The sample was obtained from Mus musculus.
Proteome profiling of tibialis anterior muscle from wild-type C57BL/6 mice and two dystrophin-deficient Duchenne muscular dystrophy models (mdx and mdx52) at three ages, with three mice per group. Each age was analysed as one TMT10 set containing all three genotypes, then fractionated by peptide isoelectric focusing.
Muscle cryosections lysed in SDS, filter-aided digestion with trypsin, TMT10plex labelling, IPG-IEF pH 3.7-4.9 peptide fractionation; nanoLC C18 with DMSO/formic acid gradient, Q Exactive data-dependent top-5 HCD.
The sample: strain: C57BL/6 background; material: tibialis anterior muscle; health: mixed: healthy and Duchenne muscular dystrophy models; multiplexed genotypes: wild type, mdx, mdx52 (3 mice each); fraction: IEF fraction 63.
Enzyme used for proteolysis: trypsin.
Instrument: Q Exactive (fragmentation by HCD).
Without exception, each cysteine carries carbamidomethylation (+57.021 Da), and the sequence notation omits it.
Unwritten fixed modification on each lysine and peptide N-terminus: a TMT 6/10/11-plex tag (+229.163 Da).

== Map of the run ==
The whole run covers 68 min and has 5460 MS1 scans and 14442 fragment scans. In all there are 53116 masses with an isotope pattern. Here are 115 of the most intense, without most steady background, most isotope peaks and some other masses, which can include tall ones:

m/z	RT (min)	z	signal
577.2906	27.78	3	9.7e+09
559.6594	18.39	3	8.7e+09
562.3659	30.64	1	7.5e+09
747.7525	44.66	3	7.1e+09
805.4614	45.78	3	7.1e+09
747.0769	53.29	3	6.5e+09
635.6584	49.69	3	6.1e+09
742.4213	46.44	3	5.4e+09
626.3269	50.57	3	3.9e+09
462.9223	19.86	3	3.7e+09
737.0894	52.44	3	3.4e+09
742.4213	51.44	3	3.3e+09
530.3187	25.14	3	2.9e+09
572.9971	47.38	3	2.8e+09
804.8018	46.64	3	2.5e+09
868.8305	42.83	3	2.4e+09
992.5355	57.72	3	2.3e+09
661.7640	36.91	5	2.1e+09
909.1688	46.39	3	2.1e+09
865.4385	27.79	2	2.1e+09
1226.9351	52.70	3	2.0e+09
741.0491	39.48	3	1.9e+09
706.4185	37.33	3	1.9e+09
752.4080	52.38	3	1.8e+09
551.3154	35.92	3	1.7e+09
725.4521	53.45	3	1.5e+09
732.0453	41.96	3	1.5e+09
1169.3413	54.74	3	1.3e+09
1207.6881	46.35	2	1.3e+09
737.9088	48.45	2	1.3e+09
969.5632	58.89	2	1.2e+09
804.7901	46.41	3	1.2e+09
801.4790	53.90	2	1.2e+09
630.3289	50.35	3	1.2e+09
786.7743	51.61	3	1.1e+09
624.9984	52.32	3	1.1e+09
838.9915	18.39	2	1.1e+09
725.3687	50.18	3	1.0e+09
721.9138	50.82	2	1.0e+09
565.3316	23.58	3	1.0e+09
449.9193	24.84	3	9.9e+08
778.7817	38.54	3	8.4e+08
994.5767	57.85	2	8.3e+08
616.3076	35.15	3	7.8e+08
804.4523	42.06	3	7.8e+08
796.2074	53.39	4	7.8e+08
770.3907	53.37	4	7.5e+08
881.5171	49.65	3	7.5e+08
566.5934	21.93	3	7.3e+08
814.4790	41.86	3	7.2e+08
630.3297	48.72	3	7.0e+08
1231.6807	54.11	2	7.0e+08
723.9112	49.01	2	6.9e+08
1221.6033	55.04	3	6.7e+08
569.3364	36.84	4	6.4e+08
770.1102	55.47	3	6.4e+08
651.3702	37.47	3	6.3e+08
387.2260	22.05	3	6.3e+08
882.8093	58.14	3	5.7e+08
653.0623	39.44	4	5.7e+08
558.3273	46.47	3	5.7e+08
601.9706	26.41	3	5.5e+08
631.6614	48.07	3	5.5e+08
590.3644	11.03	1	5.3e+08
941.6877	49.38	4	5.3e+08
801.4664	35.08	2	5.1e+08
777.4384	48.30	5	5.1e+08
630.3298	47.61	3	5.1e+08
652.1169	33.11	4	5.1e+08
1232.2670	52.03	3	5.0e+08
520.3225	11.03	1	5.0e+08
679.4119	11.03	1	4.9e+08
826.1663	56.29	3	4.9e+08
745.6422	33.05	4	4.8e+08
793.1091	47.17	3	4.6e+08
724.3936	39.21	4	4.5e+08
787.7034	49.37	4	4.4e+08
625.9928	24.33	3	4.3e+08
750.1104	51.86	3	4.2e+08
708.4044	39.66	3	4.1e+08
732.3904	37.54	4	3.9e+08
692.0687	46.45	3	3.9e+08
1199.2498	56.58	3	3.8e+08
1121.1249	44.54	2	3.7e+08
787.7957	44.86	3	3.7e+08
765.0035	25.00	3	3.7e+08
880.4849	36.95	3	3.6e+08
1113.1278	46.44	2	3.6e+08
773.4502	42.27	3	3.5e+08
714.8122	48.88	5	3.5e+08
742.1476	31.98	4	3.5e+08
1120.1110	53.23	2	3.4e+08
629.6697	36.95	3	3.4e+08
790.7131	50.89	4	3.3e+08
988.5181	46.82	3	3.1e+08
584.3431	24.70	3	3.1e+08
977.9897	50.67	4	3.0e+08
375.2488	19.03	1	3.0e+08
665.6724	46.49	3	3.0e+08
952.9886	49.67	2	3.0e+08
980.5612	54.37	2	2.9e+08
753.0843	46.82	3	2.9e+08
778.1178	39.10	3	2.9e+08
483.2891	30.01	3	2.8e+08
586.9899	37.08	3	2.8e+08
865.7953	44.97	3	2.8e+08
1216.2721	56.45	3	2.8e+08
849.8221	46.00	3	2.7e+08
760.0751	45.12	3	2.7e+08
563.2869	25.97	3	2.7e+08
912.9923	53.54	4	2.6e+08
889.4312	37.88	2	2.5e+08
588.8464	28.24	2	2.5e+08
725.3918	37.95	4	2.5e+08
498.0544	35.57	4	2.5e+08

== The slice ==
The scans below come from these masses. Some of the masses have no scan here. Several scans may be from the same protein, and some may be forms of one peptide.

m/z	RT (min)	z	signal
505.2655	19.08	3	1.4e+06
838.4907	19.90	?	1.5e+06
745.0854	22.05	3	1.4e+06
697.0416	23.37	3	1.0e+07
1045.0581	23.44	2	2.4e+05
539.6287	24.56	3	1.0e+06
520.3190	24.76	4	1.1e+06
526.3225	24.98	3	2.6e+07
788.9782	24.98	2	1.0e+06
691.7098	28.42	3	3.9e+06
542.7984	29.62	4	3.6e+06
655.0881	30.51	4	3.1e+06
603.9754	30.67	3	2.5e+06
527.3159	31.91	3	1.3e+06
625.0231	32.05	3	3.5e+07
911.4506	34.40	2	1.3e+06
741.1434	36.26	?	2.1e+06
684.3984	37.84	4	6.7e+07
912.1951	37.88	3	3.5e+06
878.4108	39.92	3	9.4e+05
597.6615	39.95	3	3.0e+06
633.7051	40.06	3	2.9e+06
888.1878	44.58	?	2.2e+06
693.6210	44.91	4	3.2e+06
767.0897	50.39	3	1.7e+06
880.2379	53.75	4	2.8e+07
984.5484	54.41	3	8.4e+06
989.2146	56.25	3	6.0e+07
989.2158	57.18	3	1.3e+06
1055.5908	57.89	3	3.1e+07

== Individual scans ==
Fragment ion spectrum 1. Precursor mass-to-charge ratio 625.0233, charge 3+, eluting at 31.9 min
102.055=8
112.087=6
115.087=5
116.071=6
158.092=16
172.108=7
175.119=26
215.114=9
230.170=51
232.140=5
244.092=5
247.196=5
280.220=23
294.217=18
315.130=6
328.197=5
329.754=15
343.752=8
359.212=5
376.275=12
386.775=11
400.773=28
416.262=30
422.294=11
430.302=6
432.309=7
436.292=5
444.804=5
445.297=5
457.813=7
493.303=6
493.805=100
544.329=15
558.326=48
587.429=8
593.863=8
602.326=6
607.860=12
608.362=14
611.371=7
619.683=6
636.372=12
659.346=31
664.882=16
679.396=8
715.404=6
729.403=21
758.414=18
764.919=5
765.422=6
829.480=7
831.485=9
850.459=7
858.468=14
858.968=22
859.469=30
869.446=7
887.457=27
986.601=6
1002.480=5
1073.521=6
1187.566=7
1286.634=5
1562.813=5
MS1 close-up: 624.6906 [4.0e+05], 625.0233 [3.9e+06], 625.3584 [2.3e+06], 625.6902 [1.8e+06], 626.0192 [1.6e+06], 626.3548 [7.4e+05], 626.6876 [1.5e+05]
Assigned peaks: 175.119 is y1 | 232.140 is y2 | 416.262 is y4 | 602.326 is y6 | 659.346 is y7 | 758.414 is y8 | 887.457 is y9 | 1002.480 is y10 | 1073.521 is y11 | 1187.566 is y12 | 1286.634 is y13 | 587.429 is b1 | 294.217 is b1^2+ | 343.752 is b2^2+ | 400.773 is b3^2+ | 436.292 is b4^2+ | 986.601 is b5 | 493.805 is b5^2+ | 558.326 is b6^2+ | 607.860 is b7^2+ | 636.372 is b8^2+ | 664.882 is b9^2+ | 729.403 is b10^2+ | 764.919 is b11^2+ | 158.092 is y1-NH3 | 215.114 is y2-NH3 | 328.197 is y3-NH3 | 869.446 is y9-H2O | 244.092 is internal GGE | 315.130 is internal GGEA | 102.055 is imm E | 112.087 is imm R-NH3 | 230.170 is whole tag | 608.362 is b7^2+ 13C | 765.422 is b11^2+ 13C
Assignment: KVNADEVGGEALGR
Estimated confidence: confident

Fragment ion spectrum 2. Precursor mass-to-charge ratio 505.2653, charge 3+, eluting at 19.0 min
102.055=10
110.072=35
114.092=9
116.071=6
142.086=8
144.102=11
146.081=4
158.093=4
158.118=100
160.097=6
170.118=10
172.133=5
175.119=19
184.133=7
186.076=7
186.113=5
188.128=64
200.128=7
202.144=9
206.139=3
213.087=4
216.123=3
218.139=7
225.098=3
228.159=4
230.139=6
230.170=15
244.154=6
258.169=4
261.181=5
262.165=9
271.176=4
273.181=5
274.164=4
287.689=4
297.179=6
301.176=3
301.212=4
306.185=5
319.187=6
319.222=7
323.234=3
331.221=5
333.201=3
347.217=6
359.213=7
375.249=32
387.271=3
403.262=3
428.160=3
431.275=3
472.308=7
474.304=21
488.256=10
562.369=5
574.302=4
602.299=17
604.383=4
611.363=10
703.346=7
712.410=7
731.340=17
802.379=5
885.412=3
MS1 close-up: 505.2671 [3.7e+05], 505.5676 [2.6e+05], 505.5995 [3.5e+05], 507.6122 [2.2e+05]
Assigned peaks: 175.119 is y1 | 387.271 is y3 | 474.304 is y4 | 611.363 is y5 | 306.185 is y5^2+ | 712.410 is y6 | 359.213 is b1 | 488.256 is b2 | 602.299 is b3 | 731.340 is b4 | 802.379 is b5 | 158.093 is y1-NH3 | 271.176 is y2-NH3 | 297.179 is y5-H2O^2+ | 885.412 is b6-H2O | 331.221 is a1 | 574.302 is a3 | 703.346 is a4 | 102.055 is imm E | 110.072 is imm H | 230.170 is whole tag
Assignment: EENEATHSVLR
Estimated confidence: confident

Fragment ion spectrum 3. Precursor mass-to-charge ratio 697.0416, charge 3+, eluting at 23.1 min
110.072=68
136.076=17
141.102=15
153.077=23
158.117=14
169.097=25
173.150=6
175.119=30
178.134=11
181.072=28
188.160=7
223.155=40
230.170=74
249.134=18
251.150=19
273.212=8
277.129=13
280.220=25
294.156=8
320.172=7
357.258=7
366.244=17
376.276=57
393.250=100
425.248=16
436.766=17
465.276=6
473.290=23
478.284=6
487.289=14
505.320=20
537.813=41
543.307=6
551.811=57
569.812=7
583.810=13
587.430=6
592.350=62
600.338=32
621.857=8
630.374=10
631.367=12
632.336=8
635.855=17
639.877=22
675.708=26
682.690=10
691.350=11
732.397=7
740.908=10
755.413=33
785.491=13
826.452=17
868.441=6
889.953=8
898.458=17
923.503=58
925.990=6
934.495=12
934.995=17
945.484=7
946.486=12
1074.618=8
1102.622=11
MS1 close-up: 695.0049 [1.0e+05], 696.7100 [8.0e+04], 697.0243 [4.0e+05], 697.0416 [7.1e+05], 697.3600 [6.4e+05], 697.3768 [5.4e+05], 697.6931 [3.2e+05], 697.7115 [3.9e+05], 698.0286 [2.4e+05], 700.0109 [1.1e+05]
Assigned peaks: 376.276 is y1 | 505.320 is y2 | 592.350 is y3 | 755.413 is y4 | 826.452 is y5 | 923.503 is y6 | 587.430 is b1 | 425.248 is b3^2+ | 583.810 is b6^2+ | 632.336 is b7^2+ | 785.491 is b3-CH4SO | 675.708 is precursor-CH4SO^3+ | 136.076 is imm Y | 230.170 is whole tag
Assignment: KM[+15.9949]DSTEPAYSEK
Estimated confidence: confident

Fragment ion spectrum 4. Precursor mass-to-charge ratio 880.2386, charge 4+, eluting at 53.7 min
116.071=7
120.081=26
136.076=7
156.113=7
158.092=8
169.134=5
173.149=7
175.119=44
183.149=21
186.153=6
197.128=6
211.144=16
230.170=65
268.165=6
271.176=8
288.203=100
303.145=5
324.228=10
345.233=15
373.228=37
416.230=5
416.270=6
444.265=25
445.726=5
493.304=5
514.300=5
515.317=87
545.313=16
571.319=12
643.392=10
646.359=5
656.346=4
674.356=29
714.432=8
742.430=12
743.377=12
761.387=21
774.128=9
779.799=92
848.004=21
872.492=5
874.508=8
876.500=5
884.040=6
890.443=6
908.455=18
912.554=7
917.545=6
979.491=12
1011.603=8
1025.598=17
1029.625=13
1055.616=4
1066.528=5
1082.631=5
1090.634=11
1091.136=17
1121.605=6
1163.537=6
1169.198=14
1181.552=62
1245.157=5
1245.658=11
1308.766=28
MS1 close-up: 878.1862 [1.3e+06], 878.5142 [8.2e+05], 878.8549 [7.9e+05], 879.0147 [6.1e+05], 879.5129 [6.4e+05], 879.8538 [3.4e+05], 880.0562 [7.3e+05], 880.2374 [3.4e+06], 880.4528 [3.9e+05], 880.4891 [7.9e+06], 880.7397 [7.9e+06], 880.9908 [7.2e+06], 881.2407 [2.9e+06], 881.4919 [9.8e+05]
Assigned peaks: 175.119 is y1 | 288.203 is y2 | 514.300 is y4 | 571.319 is y5 | 1029.625 is y7 | 515.317 is y7^2+ | 848.004 is y14^2+ | 1169.198 is y19^2+ | 779.799 is y19^3+ | 373.228 is b1 | 444.265 is b2 | 545.313 is b3 | 674.356 is b4 | 761.387 is b5 | 908.455 is b6 | 979.491 is b7 | 1066.528 is b8 | 1181.552 is b9 | 1245.157 is b21^2+ | 158.092 is y1-NH3 | 271.176 is y2-NH3 | 917.545 is y15-NH3^2+ | 1055.616 is y17-NH3^2+ | 656.346 is b4-H2O | 743.377 is b5-H2O | 890.443 is b6-H2O | 1163.537 is b9-H2O | 345.233 is a1 | 416.270 is a2 | 646.359 is a4 | 169.134 is internal PV-CO | 183.149 is internal PI-CO | 197.128 is internal PV | 211.144 is internal PI | 268.165 is internal PVA | 324.228 is internal PIL | 643.392 is internal PILYR | 120.081 is imm F | 136.076 is imm Y | 230.170 is whole tag | 1245.658 is b21^2+ 13C
Assignment: E[+14.0157]ATESFASDPILYRPVAVALDTKGPEIR
Estimated confidence: probable

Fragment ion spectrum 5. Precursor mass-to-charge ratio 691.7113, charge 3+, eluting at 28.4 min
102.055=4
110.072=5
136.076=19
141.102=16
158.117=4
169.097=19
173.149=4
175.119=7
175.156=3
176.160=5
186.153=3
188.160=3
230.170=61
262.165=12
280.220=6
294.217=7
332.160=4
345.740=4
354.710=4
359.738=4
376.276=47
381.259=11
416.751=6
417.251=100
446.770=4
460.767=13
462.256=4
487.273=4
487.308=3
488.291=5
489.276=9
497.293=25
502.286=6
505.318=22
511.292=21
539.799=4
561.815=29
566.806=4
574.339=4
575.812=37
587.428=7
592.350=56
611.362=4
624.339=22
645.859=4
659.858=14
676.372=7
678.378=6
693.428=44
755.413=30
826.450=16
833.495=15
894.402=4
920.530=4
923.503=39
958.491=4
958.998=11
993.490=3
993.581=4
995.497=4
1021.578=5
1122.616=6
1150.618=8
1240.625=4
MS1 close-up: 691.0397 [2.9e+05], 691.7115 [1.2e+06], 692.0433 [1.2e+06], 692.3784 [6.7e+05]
Compared with scan 3, this peptide measures about 15.99 Da lighter. Shared peaks include scan 3's b1, y1, y2, y3, y4, y5 and y6. Shifted by that mass, divided by the ion's charge: scan 3's b3^2+ to 417.251, b6^2+ to 575.812, b7^2+ to 624.339.
Assigned peaks: 376.276 is y1 | 505.318 is y2 | 592.350 is y3 | 755.413 is y4 | 826.450 is y5 | 923.503 is y6 | 462.256 is y6^2+ | 1240.625 is y9 | 587.428 is b1 | 294.217 is b1^2+ | 359.738 is b2^2+ | 833.495 is b3 | 417.251 is b3^2+ | 920.530 is b4 | 460.767 is b4^2+ | 1021.578 is b5 | 511.292 is b5^2+ | 1150.618 is b6 | 575.812 is b6^2+ | 624.339 is b7^2+ | 659.858 is b8^2+ | 487.308 is y2-H2O | 488.291 is y2-NH3 | 574.339 is y3-H2O | 502.286 is b5-H2O^2+ | 566.806 is b6-H2O^2+ | 993.581 is a5 | 1122.616 is a6 | 141.102 is internal PA-CO | 169.097 is internal PA | 332.160 is internal PAY | 102.055 is imm E | 136.076 is imm Y | 230.170 is whole tag
Assignment: KMDSTEPAYSEK
Estimated confidence: confident

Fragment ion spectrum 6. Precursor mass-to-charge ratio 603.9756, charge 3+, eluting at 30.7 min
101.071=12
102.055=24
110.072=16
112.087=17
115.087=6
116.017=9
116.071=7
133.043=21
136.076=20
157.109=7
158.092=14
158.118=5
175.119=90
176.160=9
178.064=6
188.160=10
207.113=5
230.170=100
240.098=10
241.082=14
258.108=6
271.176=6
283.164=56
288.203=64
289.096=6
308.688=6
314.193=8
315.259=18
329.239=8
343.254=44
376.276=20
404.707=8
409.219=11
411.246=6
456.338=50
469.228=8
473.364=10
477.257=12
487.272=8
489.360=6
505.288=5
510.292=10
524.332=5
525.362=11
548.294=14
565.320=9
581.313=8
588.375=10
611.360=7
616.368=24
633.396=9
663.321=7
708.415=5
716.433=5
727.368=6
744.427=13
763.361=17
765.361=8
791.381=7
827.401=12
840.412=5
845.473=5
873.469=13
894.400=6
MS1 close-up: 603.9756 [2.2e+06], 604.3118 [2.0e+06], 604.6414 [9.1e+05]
Assigned peaks: 175.119 is y1 | 565.320 is y4 | 283.164 is y4^2+ | 404.707 is y6^2+ | 469.228 is y7^2+ | 343.254 is b1 | 456.338 is b2 | 616.368 is b3 | 744.427 is b4 | 873.469 is b5 | 157.109 is y1-H2O | 158.092 is y1-NH3 | 314.193 is y2-NH3 | 477.257 is y3-NH3 | 548.294 is y4-NH3 | 663.321 is y5-NH3 | 791.381 is y6-NH3 | 315.259 is a1 | 588.375 is a3 | 716.433 is a4 | 845.473 is a5 | 240.098 is internal QE-H2O | 258.108 is internal QE | 289.096 is internal CQ | 101.071 is imm Q | 102.055 is imm E | 112.087 is imm R-NH3 | 133.043 is imm C(cam) | 136.076 is imm Y | 230.170 is whole tag
Assignment: ILCQEEQDAYRR
Estimated confidence: confident

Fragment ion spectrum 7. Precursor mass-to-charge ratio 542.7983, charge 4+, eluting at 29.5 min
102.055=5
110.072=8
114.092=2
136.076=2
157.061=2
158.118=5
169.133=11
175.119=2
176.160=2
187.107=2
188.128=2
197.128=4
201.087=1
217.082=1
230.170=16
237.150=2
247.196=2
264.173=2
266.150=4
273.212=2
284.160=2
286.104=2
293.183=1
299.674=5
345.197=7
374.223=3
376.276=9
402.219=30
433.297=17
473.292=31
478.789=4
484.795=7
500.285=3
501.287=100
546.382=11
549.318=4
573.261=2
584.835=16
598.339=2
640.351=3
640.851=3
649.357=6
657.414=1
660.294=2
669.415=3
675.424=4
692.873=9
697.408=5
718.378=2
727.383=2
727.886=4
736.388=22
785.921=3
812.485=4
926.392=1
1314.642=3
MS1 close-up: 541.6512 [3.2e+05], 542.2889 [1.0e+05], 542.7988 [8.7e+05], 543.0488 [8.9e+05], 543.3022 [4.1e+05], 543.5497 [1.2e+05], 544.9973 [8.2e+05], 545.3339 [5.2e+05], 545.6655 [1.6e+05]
Assigned peaks: 376.276 is y1 | 433.297 is y2 | 546.382 is y3 | 675.424 is y4 | 812.485 is y5 | 484.795 is y6^2+ | 549.318 is y7^2+ | 584.835 is y8^2+ | 649.357 is y9^2+ | 692.873 is y10^2+ | 736.388 is y11^2+ | 785.921 is y12^2+ | 345.197 is b1 | 402.219 is b2 | 501.287 is b3 | 598.339 is b4 | 697.408 is b5 | 657.414 is y4-H2O | 640.351 is y9-H2O^2+ | 727.383 is y11-H2O^2+ | 374.223 is a2 | 473.292 is a3 | 669.415 is a5 | 169.133 is internal VP-CO | 187.107 is internal VS | 197.128 is internal VP | 201.087 is internal EA | 217.082 is internal SE | 266.150 is internal PVS-H2O | 284.160 is internal PVS | 102.055 is imm E | 110.072 is imm H | 230.170 is whole tag | 640.851 is y9-H2O^2+ 13C
Assignment: DGVPVSSEAERHELGK
Estimated confidence: confident

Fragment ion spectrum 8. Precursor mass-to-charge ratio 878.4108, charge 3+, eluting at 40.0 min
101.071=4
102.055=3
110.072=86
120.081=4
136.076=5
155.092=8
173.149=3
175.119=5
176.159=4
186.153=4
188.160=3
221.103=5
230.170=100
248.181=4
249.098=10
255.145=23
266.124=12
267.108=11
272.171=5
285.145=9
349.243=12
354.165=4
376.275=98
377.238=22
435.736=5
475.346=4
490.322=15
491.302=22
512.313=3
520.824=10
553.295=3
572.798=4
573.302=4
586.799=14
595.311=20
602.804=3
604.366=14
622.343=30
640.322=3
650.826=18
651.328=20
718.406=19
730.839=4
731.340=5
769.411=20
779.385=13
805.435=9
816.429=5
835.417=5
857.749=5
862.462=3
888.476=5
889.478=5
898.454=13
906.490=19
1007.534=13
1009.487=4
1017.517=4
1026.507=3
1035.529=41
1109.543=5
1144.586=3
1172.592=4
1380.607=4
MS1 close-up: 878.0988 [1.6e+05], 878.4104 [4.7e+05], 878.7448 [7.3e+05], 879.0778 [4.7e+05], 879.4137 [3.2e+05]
Assigned peaks: 376.275 is y1 | 491.302 is y2 | 622.343 is y3 | 769.411 is y4 | 898.454 is y5 | 1026.507 is y6 | 377.238 is b1 | 490.322 is b2 | 604.366 is b3 | 718.406 is b4 | 805.435 is b5 | 906.490 is b6 | 1035.529 is b7 | 1172.592 is b8 | 586.799 is b8^2+ | 650.826 is b9^2+ | 730.839 is b10^2+ | 1009.487 is y6-NH3 | 1109.543 is y7-CH4SO | 888.476 is b6-H2O | 1017.517 is b7-H2O | 349.243 is a1 | 1007.534 is a7 | 249.098 is internal EH-H2O | 266.124 is internal HQ | 267.108 is internal EH | 101.071 is imm Q | 102.055 is imm E | 110.072 is imm H | 120.081 is imm F | 230.170 is whole tag | 651.328 is b9^2+ 13C | 731.340 is b10^2+ 13C
Assignment: FLNNSTEHQCM[+15.9949]QEFMDK
Estimated confidence: confident

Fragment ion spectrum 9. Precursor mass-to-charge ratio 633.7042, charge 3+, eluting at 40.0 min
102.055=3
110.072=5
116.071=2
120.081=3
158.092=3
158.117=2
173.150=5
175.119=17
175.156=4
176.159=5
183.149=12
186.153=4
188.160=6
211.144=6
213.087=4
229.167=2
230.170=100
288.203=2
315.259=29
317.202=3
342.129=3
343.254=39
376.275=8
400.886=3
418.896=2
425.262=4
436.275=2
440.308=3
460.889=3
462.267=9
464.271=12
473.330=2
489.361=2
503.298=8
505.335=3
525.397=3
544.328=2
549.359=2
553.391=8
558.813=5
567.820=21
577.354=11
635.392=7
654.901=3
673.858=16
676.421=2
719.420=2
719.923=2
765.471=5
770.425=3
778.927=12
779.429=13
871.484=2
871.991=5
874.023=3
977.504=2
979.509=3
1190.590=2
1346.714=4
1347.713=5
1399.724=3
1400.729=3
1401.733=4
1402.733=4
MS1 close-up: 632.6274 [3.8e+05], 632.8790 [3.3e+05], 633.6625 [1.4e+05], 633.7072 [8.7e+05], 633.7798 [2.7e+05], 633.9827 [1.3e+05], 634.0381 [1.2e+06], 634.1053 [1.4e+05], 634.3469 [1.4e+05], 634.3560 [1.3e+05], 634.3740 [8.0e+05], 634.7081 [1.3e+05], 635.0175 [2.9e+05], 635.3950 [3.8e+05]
Assigned peaks: 175.119 is y1 | 462.267 is y4 | 503.298 is y7^2+ | 567.820 is y8^2+ | 1346.714 is y10 | 673.858 is y10^2+ | 778.927 is y12^2+ | 343.254 is b1 | 440.308 is b2 | 553.391 is b3 | 765.471 is b5 | 654.901 is b8^2+ | 719.420 is b9^2+ | 158.092 is y1-NH3 | 558.813 is y8-H2O^2+ | 315.259 is a1 | 525.397 is a3 | 342.129 is internal PDE | 544.328 is internal EGK | 102.055 is imm E | 230.170 is whole tag | 719.923 is b9^2+ 13C | 779.429 is y12^2+ 13C | 1347.713 is y10 13C
Assignment: LPLPDEGKEVSTR
Estimated confidence: confident

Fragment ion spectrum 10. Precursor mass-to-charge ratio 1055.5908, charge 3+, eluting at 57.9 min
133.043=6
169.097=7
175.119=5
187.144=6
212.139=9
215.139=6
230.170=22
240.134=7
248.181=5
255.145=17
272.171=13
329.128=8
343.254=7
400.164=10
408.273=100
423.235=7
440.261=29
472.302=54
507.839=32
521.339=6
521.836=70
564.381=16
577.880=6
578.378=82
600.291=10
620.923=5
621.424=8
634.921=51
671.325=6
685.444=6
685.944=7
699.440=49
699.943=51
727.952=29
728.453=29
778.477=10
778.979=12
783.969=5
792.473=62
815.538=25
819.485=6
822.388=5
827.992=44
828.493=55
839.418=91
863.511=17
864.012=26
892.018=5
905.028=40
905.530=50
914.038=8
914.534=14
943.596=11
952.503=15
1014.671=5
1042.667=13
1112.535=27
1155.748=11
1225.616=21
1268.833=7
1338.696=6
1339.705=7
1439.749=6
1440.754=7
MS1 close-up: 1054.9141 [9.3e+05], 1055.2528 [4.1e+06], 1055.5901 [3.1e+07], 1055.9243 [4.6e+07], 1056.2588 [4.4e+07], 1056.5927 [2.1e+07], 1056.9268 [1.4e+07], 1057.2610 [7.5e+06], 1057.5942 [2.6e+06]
Assigned peaks: 175.119 is y1 | 272.171 is y2 | 440.261 is y4 | 600.291 is y5 | 671.325 is y6 | 839.418 is y8 | 952.503 is y9 | 1112.535 is y10 | 1225.616 is y11 | 1338.696 is y12 | 1439.749 is y13 | 343.254 is b1 | 815.538 is b3 | 408.273 is b3^2+ | 943.596 is b4 | 472.302 is b4^2+ | 1042.667 is b5 | 521.836 is b5^2+ | 1155.748 is b6 | 578.378 is b6^2+ | 1268.833 is b7 | 634.921 is b7^2+ | 699.440 is b8^2+ | 727.952 is b9^2+ | 792.473 is b10^2+ | 827.992 is b11^2+ | 863.511 is b12^2+ | 914.038 is b13^2+ | 255.145 is y2-NH3 | 423.235 is y4-NH3 | 822.388 is y8-NH3 | 819.485 is b11-NH3^2+ | 905.028 is b13-H2O^2+ | 1014.671 is a5 | 169.097 is internal PA | 187.144 is internal TL-CO | 215.139 is internal TL | 240.134 is internal PAA | 329.128 is internal ACP | 400.164 is internal PAAC | 133.043 is imm C(cam) | 230.170 is whole tag | 699.943 is b8^2+ 13C | 728.453 is b9^2+ 13C | 828.493 is b11^2+ 13C | 864.012 is b12^2+ 13C | 905.530 is b13-H2O^2+ 13C | 914.534 is b13^2+ 13C | 1339.705 is y12 13C | 1440.754 is y13 13C
Assignment: LKDQVLLEGEAATLLCLPAACPAPR
Estimated confidence: confident

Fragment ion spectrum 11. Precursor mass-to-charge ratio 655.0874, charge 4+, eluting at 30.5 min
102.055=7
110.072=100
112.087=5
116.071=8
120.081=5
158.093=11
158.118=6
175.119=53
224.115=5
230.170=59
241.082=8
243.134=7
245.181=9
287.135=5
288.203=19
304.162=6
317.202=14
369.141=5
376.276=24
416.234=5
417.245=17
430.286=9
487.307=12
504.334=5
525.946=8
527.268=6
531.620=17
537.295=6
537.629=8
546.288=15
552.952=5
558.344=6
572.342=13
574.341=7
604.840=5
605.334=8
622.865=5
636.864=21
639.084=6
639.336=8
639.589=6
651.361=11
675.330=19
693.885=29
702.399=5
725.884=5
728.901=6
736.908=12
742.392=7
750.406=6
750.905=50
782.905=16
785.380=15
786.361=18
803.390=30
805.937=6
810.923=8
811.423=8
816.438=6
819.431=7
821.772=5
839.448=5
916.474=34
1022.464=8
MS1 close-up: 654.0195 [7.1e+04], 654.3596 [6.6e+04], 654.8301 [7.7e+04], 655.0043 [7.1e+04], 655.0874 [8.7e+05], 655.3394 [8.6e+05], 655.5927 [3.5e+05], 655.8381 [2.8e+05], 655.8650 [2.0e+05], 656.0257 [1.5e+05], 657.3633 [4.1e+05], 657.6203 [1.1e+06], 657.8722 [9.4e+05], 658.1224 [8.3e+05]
Assigned peaks: 175.119 is y1 | 304.162 is y2 | 417.245 is y3 | 546.288 is y4 | 675.330 is y5 | 803.390 is y6 | 916.474 is y7 | 527.268 is y8^2+ | 317.202 is b1 | 430.286 is b2 | 487.307 is b3 | 574.341 is b4 | 725.884 is b9^2+ | 782.905 is b10^2+ | 158.093 is y1-NH3 | 287.135 is y2-NH3 | 785.380 is y6-H2O | 786.361 is y6-NH3 | 639.084 is precursor-CH4SO^4+ | 243.134 is internal EL | 102.055 is imm E | 110.072 is imm H | 112.087 is imm R-NH3 | 230.170 is whole tag | 639.336 is precursor-CH4SO^4+ 13C | 639.589 is precursor-CH4SO^4+ 13C2
Assignment: SLGSM[+15.9949]KEENNHLQEELER
Estimated confidence: confident

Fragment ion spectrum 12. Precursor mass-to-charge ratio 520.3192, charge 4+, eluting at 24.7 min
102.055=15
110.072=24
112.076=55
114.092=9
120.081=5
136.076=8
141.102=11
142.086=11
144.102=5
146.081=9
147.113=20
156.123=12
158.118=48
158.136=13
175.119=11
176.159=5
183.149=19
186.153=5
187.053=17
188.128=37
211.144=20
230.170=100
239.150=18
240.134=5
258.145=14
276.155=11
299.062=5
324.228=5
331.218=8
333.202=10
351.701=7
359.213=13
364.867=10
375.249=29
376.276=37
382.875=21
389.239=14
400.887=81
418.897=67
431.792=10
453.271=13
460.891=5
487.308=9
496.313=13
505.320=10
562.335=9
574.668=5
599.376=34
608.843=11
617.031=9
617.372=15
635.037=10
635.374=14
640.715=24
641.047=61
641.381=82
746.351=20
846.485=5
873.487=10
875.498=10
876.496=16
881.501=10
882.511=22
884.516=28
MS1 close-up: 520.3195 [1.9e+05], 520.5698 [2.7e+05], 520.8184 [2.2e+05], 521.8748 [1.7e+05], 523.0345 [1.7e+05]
Assigned peaks: 376.276 is y1 | 505.320 is y2 | 431.792 is y3^2+ | 496.313 is y4^2+ | 617.372 is y6^2+ | 359.213 is b1 | 608.843 is b6^2+ | 487.308 is y2-H2O | 102.055 is imm E | 230.170 is whole tag
Assignment: EEKIEEKEK
Estimated confidence: probable

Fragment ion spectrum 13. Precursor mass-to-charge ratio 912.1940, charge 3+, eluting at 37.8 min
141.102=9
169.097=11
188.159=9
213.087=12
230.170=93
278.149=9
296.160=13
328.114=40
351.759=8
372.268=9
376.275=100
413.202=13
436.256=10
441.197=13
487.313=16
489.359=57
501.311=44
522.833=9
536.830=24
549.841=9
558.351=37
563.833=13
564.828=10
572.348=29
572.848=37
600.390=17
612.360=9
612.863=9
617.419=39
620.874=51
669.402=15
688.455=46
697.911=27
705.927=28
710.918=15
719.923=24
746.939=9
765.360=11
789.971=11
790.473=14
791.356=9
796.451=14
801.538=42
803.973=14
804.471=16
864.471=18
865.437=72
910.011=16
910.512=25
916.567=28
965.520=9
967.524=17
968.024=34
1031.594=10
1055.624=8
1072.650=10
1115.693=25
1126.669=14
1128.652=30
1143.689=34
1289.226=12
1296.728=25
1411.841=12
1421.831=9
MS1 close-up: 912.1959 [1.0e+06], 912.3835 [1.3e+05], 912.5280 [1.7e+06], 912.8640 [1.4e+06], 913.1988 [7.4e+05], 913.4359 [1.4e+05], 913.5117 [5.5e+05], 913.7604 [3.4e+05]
Assigned peaks: 376.275 is y1 | 489.359 is y2 | 617.419 is y3 | 688.455 is y4 | 801.538 is y5 | 916.567 is y6 | 1031.594 is y7 | 1128.652 is y8 | 564.828 is y8^2+ | 1296.728 is y10 | 796.451 is y13^2+ | 372.268 is b2^2+ | 501.311 is b4^2+ | 1072.650 is b5 | 536.830 is b5^2+ | 1143.689 is b6 | 572.348 is b6^2+ | 620.874 is b7^2+ | 669.402 is b8^2+ | 719.923 is b9^2+ | 803.973 is b11^2+ | 910.011 is b13^2+ | 967.524 is b14^2+ | 600.390 is y3-NH3 | 1055.624 is b5-NH3 | 1126.669 is b6-NH3 | 563.833 is b6-NH3^2+ | 612.360 is b7-NH3^2+ | 710.918 is b9-H2O^2+ | 1115.693 is a6 | 141.102 is internal AP-CO | 169.097 is internal AP | 213.087 is internal PD | 278.149 is internal PPT-H2O | 296.160 is internal PPT | 328.114 is internal PDD | 441.197 is internal PDDL | 230.170 is whole tag | 572.848 is b6^2+ 13C | 612.863 is b7-NH3^2+ 13C | 804.471 is b11^2+ 13C | 910.512 is b13^2+ 13C | 968.024 is b14^2+ 13C
Assignment: KREEAAPPTPAPDDLAQLK
Estimated confidence: confident

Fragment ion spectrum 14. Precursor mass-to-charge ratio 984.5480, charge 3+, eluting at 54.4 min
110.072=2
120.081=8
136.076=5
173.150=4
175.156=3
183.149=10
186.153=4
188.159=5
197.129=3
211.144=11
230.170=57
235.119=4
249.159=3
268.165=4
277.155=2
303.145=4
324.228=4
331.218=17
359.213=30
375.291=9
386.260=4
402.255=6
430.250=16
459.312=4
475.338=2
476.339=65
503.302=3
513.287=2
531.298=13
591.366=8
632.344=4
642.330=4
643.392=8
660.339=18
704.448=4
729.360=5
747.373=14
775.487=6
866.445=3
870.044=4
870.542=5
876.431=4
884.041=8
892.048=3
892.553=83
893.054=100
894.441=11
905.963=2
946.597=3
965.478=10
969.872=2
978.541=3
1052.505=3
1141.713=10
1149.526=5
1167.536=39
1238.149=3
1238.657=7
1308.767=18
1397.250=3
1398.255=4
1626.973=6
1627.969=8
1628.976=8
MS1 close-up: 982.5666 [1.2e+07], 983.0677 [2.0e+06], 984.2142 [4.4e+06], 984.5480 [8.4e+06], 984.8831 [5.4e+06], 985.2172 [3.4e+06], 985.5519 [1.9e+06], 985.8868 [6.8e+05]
Assigned peaks: 893.054 is y14^2+ | 359.213 is b1 | 430.250 is b2 | 531.298 is b3 | 660.339 is b4 | 747.373 is b5 | 894.441 is b6 | 965.478 is b7 | 1052.505 is b8 | 1167.536 is b9 | 1238.149 is b21^2+ | 459.312 is y2-H2O | 884.041 is y14-H2O^2+ | 513.287 is b3-H2O | 642.330 is b4-H2O | 729.360 is b5-H2O | 876.431 is b6-H2O | 1149.526 is b9-H2O | 331.218 is a1 | 402.255 is a2 | 503.302 is a3 | 632.344 is a4 | 866.445 is a6 | 978.541 is precursor-H2O^3+ | 183.149 is internal PI-CO | 197.129 is internal PV | 211.144 is internal PI | 249.159 is internal LY-CO | 268.165 is internal PVA | 277.155 is internal LY | 324.228 is internal PIL | 643.392 is internal PILYR | 120.081 is imm F | 136.076 is imm Y | 230.170 is whole tag | 1238.657 is b21^2+ 13C
Assignment: EATESFASDPILYRPVAVALDTK
Estimated confidence: probable

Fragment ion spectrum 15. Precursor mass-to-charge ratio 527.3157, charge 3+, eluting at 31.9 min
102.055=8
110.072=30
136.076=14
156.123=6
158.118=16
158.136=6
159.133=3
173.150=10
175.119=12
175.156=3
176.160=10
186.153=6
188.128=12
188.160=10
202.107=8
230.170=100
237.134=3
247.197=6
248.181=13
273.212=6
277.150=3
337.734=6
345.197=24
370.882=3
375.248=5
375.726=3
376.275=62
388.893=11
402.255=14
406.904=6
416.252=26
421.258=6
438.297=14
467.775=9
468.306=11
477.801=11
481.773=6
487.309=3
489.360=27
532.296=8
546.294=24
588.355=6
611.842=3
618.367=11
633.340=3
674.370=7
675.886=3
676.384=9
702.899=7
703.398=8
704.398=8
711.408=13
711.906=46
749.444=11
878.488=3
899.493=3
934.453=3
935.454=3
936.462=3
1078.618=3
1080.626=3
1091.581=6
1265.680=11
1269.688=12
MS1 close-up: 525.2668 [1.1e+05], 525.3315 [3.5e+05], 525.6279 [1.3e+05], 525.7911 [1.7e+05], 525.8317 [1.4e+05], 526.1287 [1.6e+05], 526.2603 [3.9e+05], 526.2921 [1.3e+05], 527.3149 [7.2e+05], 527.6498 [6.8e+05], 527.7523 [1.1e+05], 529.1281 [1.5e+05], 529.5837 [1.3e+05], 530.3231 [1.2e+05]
Assigned peaks: 376.275 is y1 | 489.360 is y2 | 749.444 is y4 | 878.488 is y5 | 345.197 is b1 | 416.252 is b3^2+ | 481.773 is b4^2+ | 1091.581 is b5 | 546.294 is b5^2+ | 102.055 is imm E | 230.170 is whole tag
Assignment: DKEMELK
Estimated confidence: confident

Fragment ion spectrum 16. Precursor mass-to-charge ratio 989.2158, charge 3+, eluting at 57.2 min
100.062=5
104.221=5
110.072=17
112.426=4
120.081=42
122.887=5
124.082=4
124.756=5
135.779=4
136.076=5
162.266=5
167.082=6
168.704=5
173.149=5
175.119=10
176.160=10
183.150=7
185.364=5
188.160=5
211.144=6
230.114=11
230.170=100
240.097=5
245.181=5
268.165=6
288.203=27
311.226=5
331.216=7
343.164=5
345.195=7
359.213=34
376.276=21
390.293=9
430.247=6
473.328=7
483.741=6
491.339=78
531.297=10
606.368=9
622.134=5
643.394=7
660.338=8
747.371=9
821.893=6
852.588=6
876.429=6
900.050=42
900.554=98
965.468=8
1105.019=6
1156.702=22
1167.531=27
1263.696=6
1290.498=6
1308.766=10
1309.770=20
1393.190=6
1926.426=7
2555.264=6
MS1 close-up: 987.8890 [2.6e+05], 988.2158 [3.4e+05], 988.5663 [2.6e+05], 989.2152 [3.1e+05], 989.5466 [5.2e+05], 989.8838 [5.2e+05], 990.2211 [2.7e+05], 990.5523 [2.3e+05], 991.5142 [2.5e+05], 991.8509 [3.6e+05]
Assigned peaks: none made
Assignment: no confident match

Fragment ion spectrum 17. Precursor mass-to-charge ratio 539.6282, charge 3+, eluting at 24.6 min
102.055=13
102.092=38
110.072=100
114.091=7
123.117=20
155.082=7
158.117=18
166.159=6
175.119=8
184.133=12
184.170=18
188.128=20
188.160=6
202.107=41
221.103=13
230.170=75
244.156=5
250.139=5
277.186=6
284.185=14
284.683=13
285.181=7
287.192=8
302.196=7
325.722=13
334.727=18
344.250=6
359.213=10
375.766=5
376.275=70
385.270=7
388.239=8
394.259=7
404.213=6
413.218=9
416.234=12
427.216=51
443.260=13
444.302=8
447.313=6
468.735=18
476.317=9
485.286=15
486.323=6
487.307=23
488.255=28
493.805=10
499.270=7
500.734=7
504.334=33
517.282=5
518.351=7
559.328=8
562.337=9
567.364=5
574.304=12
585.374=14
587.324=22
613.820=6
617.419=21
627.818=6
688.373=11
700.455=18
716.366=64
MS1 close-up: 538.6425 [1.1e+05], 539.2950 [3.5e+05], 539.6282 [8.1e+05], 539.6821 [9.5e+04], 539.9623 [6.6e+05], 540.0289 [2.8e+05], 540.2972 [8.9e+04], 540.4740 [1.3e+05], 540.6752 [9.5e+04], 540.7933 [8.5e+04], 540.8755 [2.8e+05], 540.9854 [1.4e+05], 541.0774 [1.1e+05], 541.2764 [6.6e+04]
Assigned peaks: 376.275 is y1 | 504.334 is y2 | 617.419 is y3 | 359.213 is b1 | 488.255 is b2 | 587.324 is b3 | 716.366 is b4 | 427.216 is b5^2+ | 500.734 is b6^2+ | 486.323 is y2-H2O | 487.307 is y2-NH3 | 244.156 is y2-NH3^2+ | 700.455 is y4-CH4SO | 559.328 is a3 | 688.373 is a4 | 102.055 is imm E | 110.072 is imm H | 230.170 is whole tag
Assignment: EEVEHM[+15.9949]IQK
Estimated confidence: confident

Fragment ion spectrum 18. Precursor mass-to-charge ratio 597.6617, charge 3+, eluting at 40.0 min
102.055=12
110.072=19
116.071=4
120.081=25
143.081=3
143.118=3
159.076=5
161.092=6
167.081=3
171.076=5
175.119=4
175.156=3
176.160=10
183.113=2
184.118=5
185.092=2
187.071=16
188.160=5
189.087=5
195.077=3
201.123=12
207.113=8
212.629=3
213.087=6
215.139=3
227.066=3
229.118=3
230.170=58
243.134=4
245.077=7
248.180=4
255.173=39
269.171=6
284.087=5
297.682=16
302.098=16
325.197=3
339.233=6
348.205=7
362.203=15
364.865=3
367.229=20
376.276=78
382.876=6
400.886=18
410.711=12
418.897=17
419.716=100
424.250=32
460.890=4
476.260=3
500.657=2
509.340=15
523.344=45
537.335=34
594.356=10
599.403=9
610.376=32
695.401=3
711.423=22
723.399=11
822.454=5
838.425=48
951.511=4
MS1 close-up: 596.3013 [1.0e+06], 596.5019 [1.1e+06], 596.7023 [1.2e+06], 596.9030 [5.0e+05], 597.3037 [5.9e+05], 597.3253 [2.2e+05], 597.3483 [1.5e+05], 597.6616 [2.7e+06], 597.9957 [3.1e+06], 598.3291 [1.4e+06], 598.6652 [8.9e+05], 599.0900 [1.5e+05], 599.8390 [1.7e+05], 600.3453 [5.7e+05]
Assigned peaks: 376.276 is y1 | 523.344 is y2 | 610.376 is y3 | 711.423 is y4 | 367.229 is b1 | 184.118 is b1^2+ | 424.250 is b2 | 212.629 is b2^2+ | 537.335 is b3 | 269.171 is b3^2+ | 594.356 is b4 | 297.682 is b4^2+ | 723.399 is b5 | 362.203 is b5^2+ | 838.425 is b6 | 419.716 is b6^2+ | 951.511 is b7 | 476.260 is b7^2+ | 822.454 is y5-H2O | 410.711 is b6-H2O^2+ | 339.233 is a1 | 509.340 is a3 | 695.401 is a5 | 159.076 is internal GE-CO | 161.092 is internal TS-CO | 171.076 is internal TS-H2O | 187.071 is internal GE | 189.087 is internal TS | 201.123 is internal DL-CO | 215.139 is internal LE-CO | 227.066 is internal ED-H2O | 229.118 is internal DL | 243.134 is internal LE | 245.077 is internal ED | 284.087 is internal GED-H2O | 302.098 is internal GED | 102.055 is imm E | 110.072 is imm H | 120.081 is imm F | 230.170 is whole tag
Assignment: HGIGEDLETSFK
Estimated confidence: confident

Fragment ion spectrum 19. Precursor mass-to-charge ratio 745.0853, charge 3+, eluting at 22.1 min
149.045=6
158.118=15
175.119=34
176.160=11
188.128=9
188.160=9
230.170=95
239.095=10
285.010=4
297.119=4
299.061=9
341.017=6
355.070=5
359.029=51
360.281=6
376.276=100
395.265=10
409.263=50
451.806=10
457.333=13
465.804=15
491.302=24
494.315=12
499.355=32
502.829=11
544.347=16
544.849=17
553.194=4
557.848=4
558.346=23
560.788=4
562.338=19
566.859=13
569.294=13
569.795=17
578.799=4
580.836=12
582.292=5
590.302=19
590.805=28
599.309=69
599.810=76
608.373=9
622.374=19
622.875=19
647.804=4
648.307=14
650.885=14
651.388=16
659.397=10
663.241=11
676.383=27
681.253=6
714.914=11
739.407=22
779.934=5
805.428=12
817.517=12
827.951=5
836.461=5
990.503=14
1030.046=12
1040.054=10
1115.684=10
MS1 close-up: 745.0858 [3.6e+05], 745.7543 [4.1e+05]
Assigned peaks: 376.276 is y1 | 491.302 is y2 | 562.338 is y3 | 676.383 is y4 | 805.428 is y5 | 990.503 is y7 | 817.517 is b3 | 409.263 is b3^2+ | 465.804 is b4^2+ | 494.315 is b5^2+ | 1115.684 is b6 | 558.346 is b6^2+ | 622.374 is b7^2+ | 650.885 is b8^2+ | 714.914 is b9^2+ | 836.461 is b11^2+ | 827.951 is b11-NH3^2+ | 739.407 is precursor-NH3^3+ | 230.170 is whole tag | 622.875 is b7^2+ 13C | 651.388 is b8^2+ 13C
Assignment: TKEIGQQGQENADK
Estimated confidence: confident

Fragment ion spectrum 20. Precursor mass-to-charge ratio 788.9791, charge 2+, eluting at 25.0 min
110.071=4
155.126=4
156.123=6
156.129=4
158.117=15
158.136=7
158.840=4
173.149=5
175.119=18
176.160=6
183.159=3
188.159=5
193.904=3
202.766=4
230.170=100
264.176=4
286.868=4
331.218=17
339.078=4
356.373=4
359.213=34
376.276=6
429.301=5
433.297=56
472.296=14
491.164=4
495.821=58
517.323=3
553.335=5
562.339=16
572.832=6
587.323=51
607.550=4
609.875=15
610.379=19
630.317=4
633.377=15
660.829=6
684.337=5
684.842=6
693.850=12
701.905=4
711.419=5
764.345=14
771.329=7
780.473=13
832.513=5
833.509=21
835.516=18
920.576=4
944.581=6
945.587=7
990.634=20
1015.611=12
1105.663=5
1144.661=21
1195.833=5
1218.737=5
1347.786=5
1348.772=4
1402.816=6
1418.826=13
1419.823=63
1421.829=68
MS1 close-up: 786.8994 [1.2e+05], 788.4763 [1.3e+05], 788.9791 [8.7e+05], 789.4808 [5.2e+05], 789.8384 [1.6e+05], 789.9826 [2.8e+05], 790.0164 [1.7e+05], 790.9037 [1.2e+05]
Assigned peaks: 376.276 is y1 | 433.297 is y2 | 562.339 is y3 | 633.377 is y4 | 990.634 is y5 | 495.821 is y5^2+ | 1105.663 is y6 | 553.335 is y6^2+ | 1218.737 is y7 | 609.875 is y7^2+ | 359.213 is b1 | 472.296 is b2 | 587.323 is b3 | 944.581 is b4 | 1015.611 is b5 | 1144.661 is b6 | 572.832 is b6^2+ | 331.218 is a1 | 780.473 is precursor-NH3^2+ | 429.301 is internal KA | 230.170 is whole tag | 610.379 is y7^2+ 13C
Assignment: EIDKAEGK
Estimated confidence: confident

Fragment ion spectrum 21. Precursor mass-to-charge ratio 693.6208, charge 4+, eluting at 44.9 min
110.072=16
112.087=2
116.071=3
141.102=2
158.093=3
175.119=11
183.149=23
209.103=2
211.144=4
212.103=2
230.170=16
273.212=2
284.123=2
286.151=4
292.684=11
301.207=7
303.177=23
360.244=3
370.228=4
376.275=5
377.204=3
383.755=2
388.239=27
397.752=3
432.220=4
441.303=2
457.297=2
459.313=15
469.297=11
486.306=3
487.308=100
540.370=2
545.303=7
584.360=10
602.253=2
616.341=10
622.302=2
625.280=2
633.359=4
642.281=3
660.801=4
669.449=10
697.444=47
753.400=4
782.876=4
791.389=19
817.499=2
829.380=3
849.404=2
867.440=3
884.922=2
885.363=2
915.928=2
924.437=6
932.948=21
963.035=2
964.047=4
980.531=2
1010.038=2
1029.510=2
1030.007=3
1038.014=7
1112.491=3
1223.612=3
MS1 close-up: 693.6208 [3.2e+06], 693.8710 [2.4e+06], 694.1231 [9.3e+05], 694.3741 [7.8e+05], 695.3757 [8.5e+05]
Assigned peaks: 175.119 is y1 | 303.177 is y2 | 432.220 is y3 | 545.303 is y4 | 616.341 is y5 | 753.400 is y6 | 377.204 is y6^2+ | 867.440 is y7 | 980.531 is y8 | 1223.612 is y10 | 791.389 is y13^2+ | 932.948 is y16^2+ | 622.302 is y16^3+ | 1038.014 is y18^2+ | 301.207 is b1 | 388.239 is b2 | 487.308 is b3 | 584.360 is b4 | 697.444 is b5 | 1010.038 is b17^2+ | 158.093 is y1-NH3 | 286.151 is y2-NH3 | 782.876 is y13-NH3^2+ | 924.437 is y16-NH3^2+ | 1029.510 is y18-NH3^2+ | 370.228 is b2-H2O | 469.297 is b3-H2O | 273.212 is a1 | 360.244 is a2 | 459.313 is a3 | 669.449 is a5 | 183.149 is internal PI-CO | 209.103 is internal HA | 211.144 is internal PI | 284.123 is internal PAD | 642.281 is internal PADSRD | 110.072 is imm H | 112.087 is imm R-NH3 | 230.170 is whole tag | 1030.007 is y18-NH3^2+ 13C
Assignment: ASVPIPIPADSRDNELNHAIEQR
Estimated confidence: confident

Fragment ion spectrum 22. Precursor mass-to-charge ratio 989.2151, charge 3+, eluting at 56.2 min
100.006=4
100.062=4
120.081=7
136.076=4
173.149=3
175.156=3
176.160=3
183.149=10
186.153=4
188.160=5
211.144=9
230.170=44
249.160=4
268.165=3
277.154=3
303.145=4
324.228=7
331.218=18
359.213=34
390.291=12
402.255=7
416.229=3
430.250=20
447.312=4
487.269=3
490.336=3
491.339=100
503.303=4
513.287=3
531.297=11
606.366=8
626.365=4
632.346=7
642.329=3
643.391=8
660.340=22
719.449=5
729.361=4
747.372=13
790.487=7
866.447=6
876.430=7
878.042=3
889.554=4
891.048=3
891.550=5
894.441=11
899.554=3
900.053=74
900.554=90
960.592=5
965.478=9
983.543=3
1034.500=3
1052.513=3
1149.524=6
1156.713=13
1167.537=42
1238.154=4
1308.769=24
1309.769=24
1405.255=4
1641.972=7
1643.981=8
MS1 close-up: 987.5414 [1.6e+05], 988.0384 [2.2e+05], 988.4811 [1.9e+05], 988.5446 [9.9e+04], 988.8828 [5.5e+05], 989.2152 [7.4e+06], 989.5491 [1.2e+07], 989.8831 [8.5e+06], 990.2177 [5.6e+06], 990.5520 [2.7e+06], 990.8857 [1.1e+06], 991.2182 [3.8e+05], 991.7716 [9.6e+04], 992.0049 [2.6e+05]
Assigned peaks: none made
Assignment: unassigned

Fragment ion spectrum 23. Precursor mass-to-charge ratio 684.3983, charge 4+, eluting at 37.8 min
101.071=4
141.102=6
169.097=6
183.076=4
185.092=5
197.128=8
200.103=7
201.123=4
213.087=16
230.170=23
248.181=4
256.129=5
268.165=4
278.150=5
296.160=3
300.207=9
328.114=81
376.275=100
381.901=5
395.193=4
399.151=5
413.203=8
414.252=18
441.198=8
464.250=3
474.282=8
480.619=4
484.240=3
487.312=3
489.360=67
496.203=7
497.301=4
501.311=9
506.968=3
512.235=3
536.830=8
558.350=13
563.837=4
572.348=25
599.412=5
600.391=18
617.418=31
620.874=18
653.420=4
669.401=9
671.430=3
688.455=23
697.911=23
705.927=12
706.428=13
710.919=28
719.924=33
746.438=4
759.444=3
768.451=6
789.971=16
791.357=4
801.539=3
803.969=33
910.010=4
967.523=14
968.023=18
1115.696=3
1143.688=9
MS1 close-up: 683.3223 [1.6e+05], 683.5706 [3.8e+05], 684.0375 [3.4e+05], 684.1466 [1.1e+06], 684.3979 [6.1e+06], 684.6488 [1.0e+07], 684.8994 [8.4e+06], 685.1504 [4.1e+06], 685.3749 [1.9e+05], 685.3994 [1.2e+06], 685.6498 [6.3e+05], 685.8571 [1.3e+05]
The same neutral mass as scan 13, in a different charge state and at about the same time. Recurring here: scan 13's b11^2+, b13^2+, b14^2+, y1, y2, y3, y4 and y5.
Assigned peaks: 376.275 is y1 | 489.360 is y2 | 617.418 is y3 | 688.455 is y4 | 801.539 is y5 | 501.311 is b4^2+ | 536.830 is b5^2+ | 1143.688 is b6 | 572.348 is b6^2+ | 381.901 is b6^3+ | 620.874 is b7^2+ | 414.252 is b7^3+ | 669.401 is b8^2+ | 719.924 is b9^2+ | 768.451 is b10^2+ | 803.969 is b11^2+ | 910.010 is b13^2+ | 967.523 is b14^2+ | 599.412 is y3-H2O | 600.391 is y3-NH3 | 671.430 is y4-NH3 | 563.837 is b6-NH3^2+ | 710.919 is b9-H2O^2+ | 759.444 is b10-H2O^2+ | 1115.696 is a6 | 141.102 is internal AP-CO | 169.097 is internal AP | 185.092 is internal PD-CO | 200.103 is internal AQ | 213.087 is internal PD | 278.150 is internal PPT-H2O | 296.160 is internal PPT | 328.114 is internal PDD | 399.151 is internal APDD | 441.198 is internal PDDL | 464.250 is internal PPTPA | 496.203 is internal PAPDD | 512.235 is internal PDDLA | 101.071 is imm Q | 230.170 is whole tag | 968.023 is b14^2+ 13C
Assignment: KREEAAPPTPAPDDLAQLK
Estimated confidence: confident

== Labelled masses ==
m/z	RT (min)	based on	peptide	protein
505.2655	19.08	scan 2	EENEATHSVLR	Trip11
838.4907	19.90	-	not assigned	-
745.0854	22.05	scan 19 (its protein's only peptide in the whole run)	TKEIGQQGQENADK	Skt (rests on one peptide)
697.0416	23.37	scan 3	KM[+15.9949]DSTEPAYSEK	Eef1a2
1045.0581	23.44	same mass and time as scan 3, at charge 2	KM[+15.9949]DSTEPAYSEK	Eef1a2
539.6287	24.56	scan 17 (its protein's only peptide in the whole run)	EEVEHM[+15.9949]IQK	Znf346 (rests on one peptide)
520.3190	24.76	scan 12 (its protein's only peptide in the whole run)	EEKIEEKEK	Letm1 (rests on one peptide)
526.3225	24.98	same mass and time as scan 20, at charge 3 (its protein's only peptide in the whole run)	EIDKAEGK	Sf3a2 (rests on one peptide)
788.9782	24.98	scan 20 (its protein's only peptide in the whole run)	EIDKAEGK	Sf3a2 (rests on one peptide)
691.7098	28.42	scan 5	KMDSTEPAYSEK	Eef1a2
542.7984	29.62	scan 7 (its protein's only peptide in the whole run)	DGVPVSSEAERHELGK	Ergic3 (rests on one peptide)
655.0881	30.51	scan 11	SLGSM[+15.9949]KEENNHLQEELER	Trip11
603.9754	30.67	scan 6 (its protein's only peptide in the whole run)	ILCQEEQDAYRR	Brcc3 (rests on one peptide)
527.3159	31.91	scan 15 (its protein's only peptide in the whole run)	DKEMELK	Homer2 (rests on one peptide)
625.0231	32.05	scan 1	KVNADEVGGEALGR	Hbbt1
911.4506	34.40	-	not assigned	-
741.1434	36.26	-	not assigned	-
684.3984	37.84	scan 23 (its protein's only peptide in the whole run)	KREEAAPPTPAPDDLAQLK	Mtdh (rests on one peptide)
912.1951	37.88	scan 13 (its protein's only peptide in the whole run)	KREEAAPPTPAPDDLAQLK	Mtdh (rests on one peptide)
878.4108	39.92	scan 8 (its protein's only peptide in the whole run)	FLNNSTEHQCM[+15.9949]QEFMDK	Hnmt (rests on one peptide)
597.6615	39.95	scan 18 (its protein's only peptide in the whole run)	HGIGEDLETSFK	Slfn1 (rests on one peptide)
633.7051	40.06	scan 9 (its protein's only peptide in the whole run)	LPLPDEGKEVSTR	Ptpn21 (rests on one peptide)
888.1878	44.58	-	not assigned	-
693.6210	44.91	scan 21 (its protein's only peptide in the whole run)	ASVPIPIPADSRDNELNHAIEQR	Mypn (rests on one peptide)
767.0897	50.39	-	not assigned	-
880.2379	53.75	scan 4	E[+14.0157]ATESFASDPILYRPVAVALDTKGPEIR	Pkm
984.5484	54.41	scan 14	EATESFASDPILYRPVAVALDTK	Pkm
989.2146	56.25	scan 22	not assigned	-
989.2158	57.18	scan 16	not assigned	-
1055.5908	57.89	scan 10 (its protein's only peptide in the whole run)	LKDQVLLEGEAATLLCLPAACPAPR	Speg (rests on one peptide)

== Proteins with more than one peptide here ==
- Scans 2 and 11: 2 peptides of Thyroid hormone receptor interactor 11 (Trip11, B2RY51). These scans cover residues 55-65 and 851-868 of its 1976 residues.
- Scans 4 and 14: 2 peptides of Pyruvate kinase PKM (Pkm, P52480). These scans cover residues 93-120 of its 531 residues.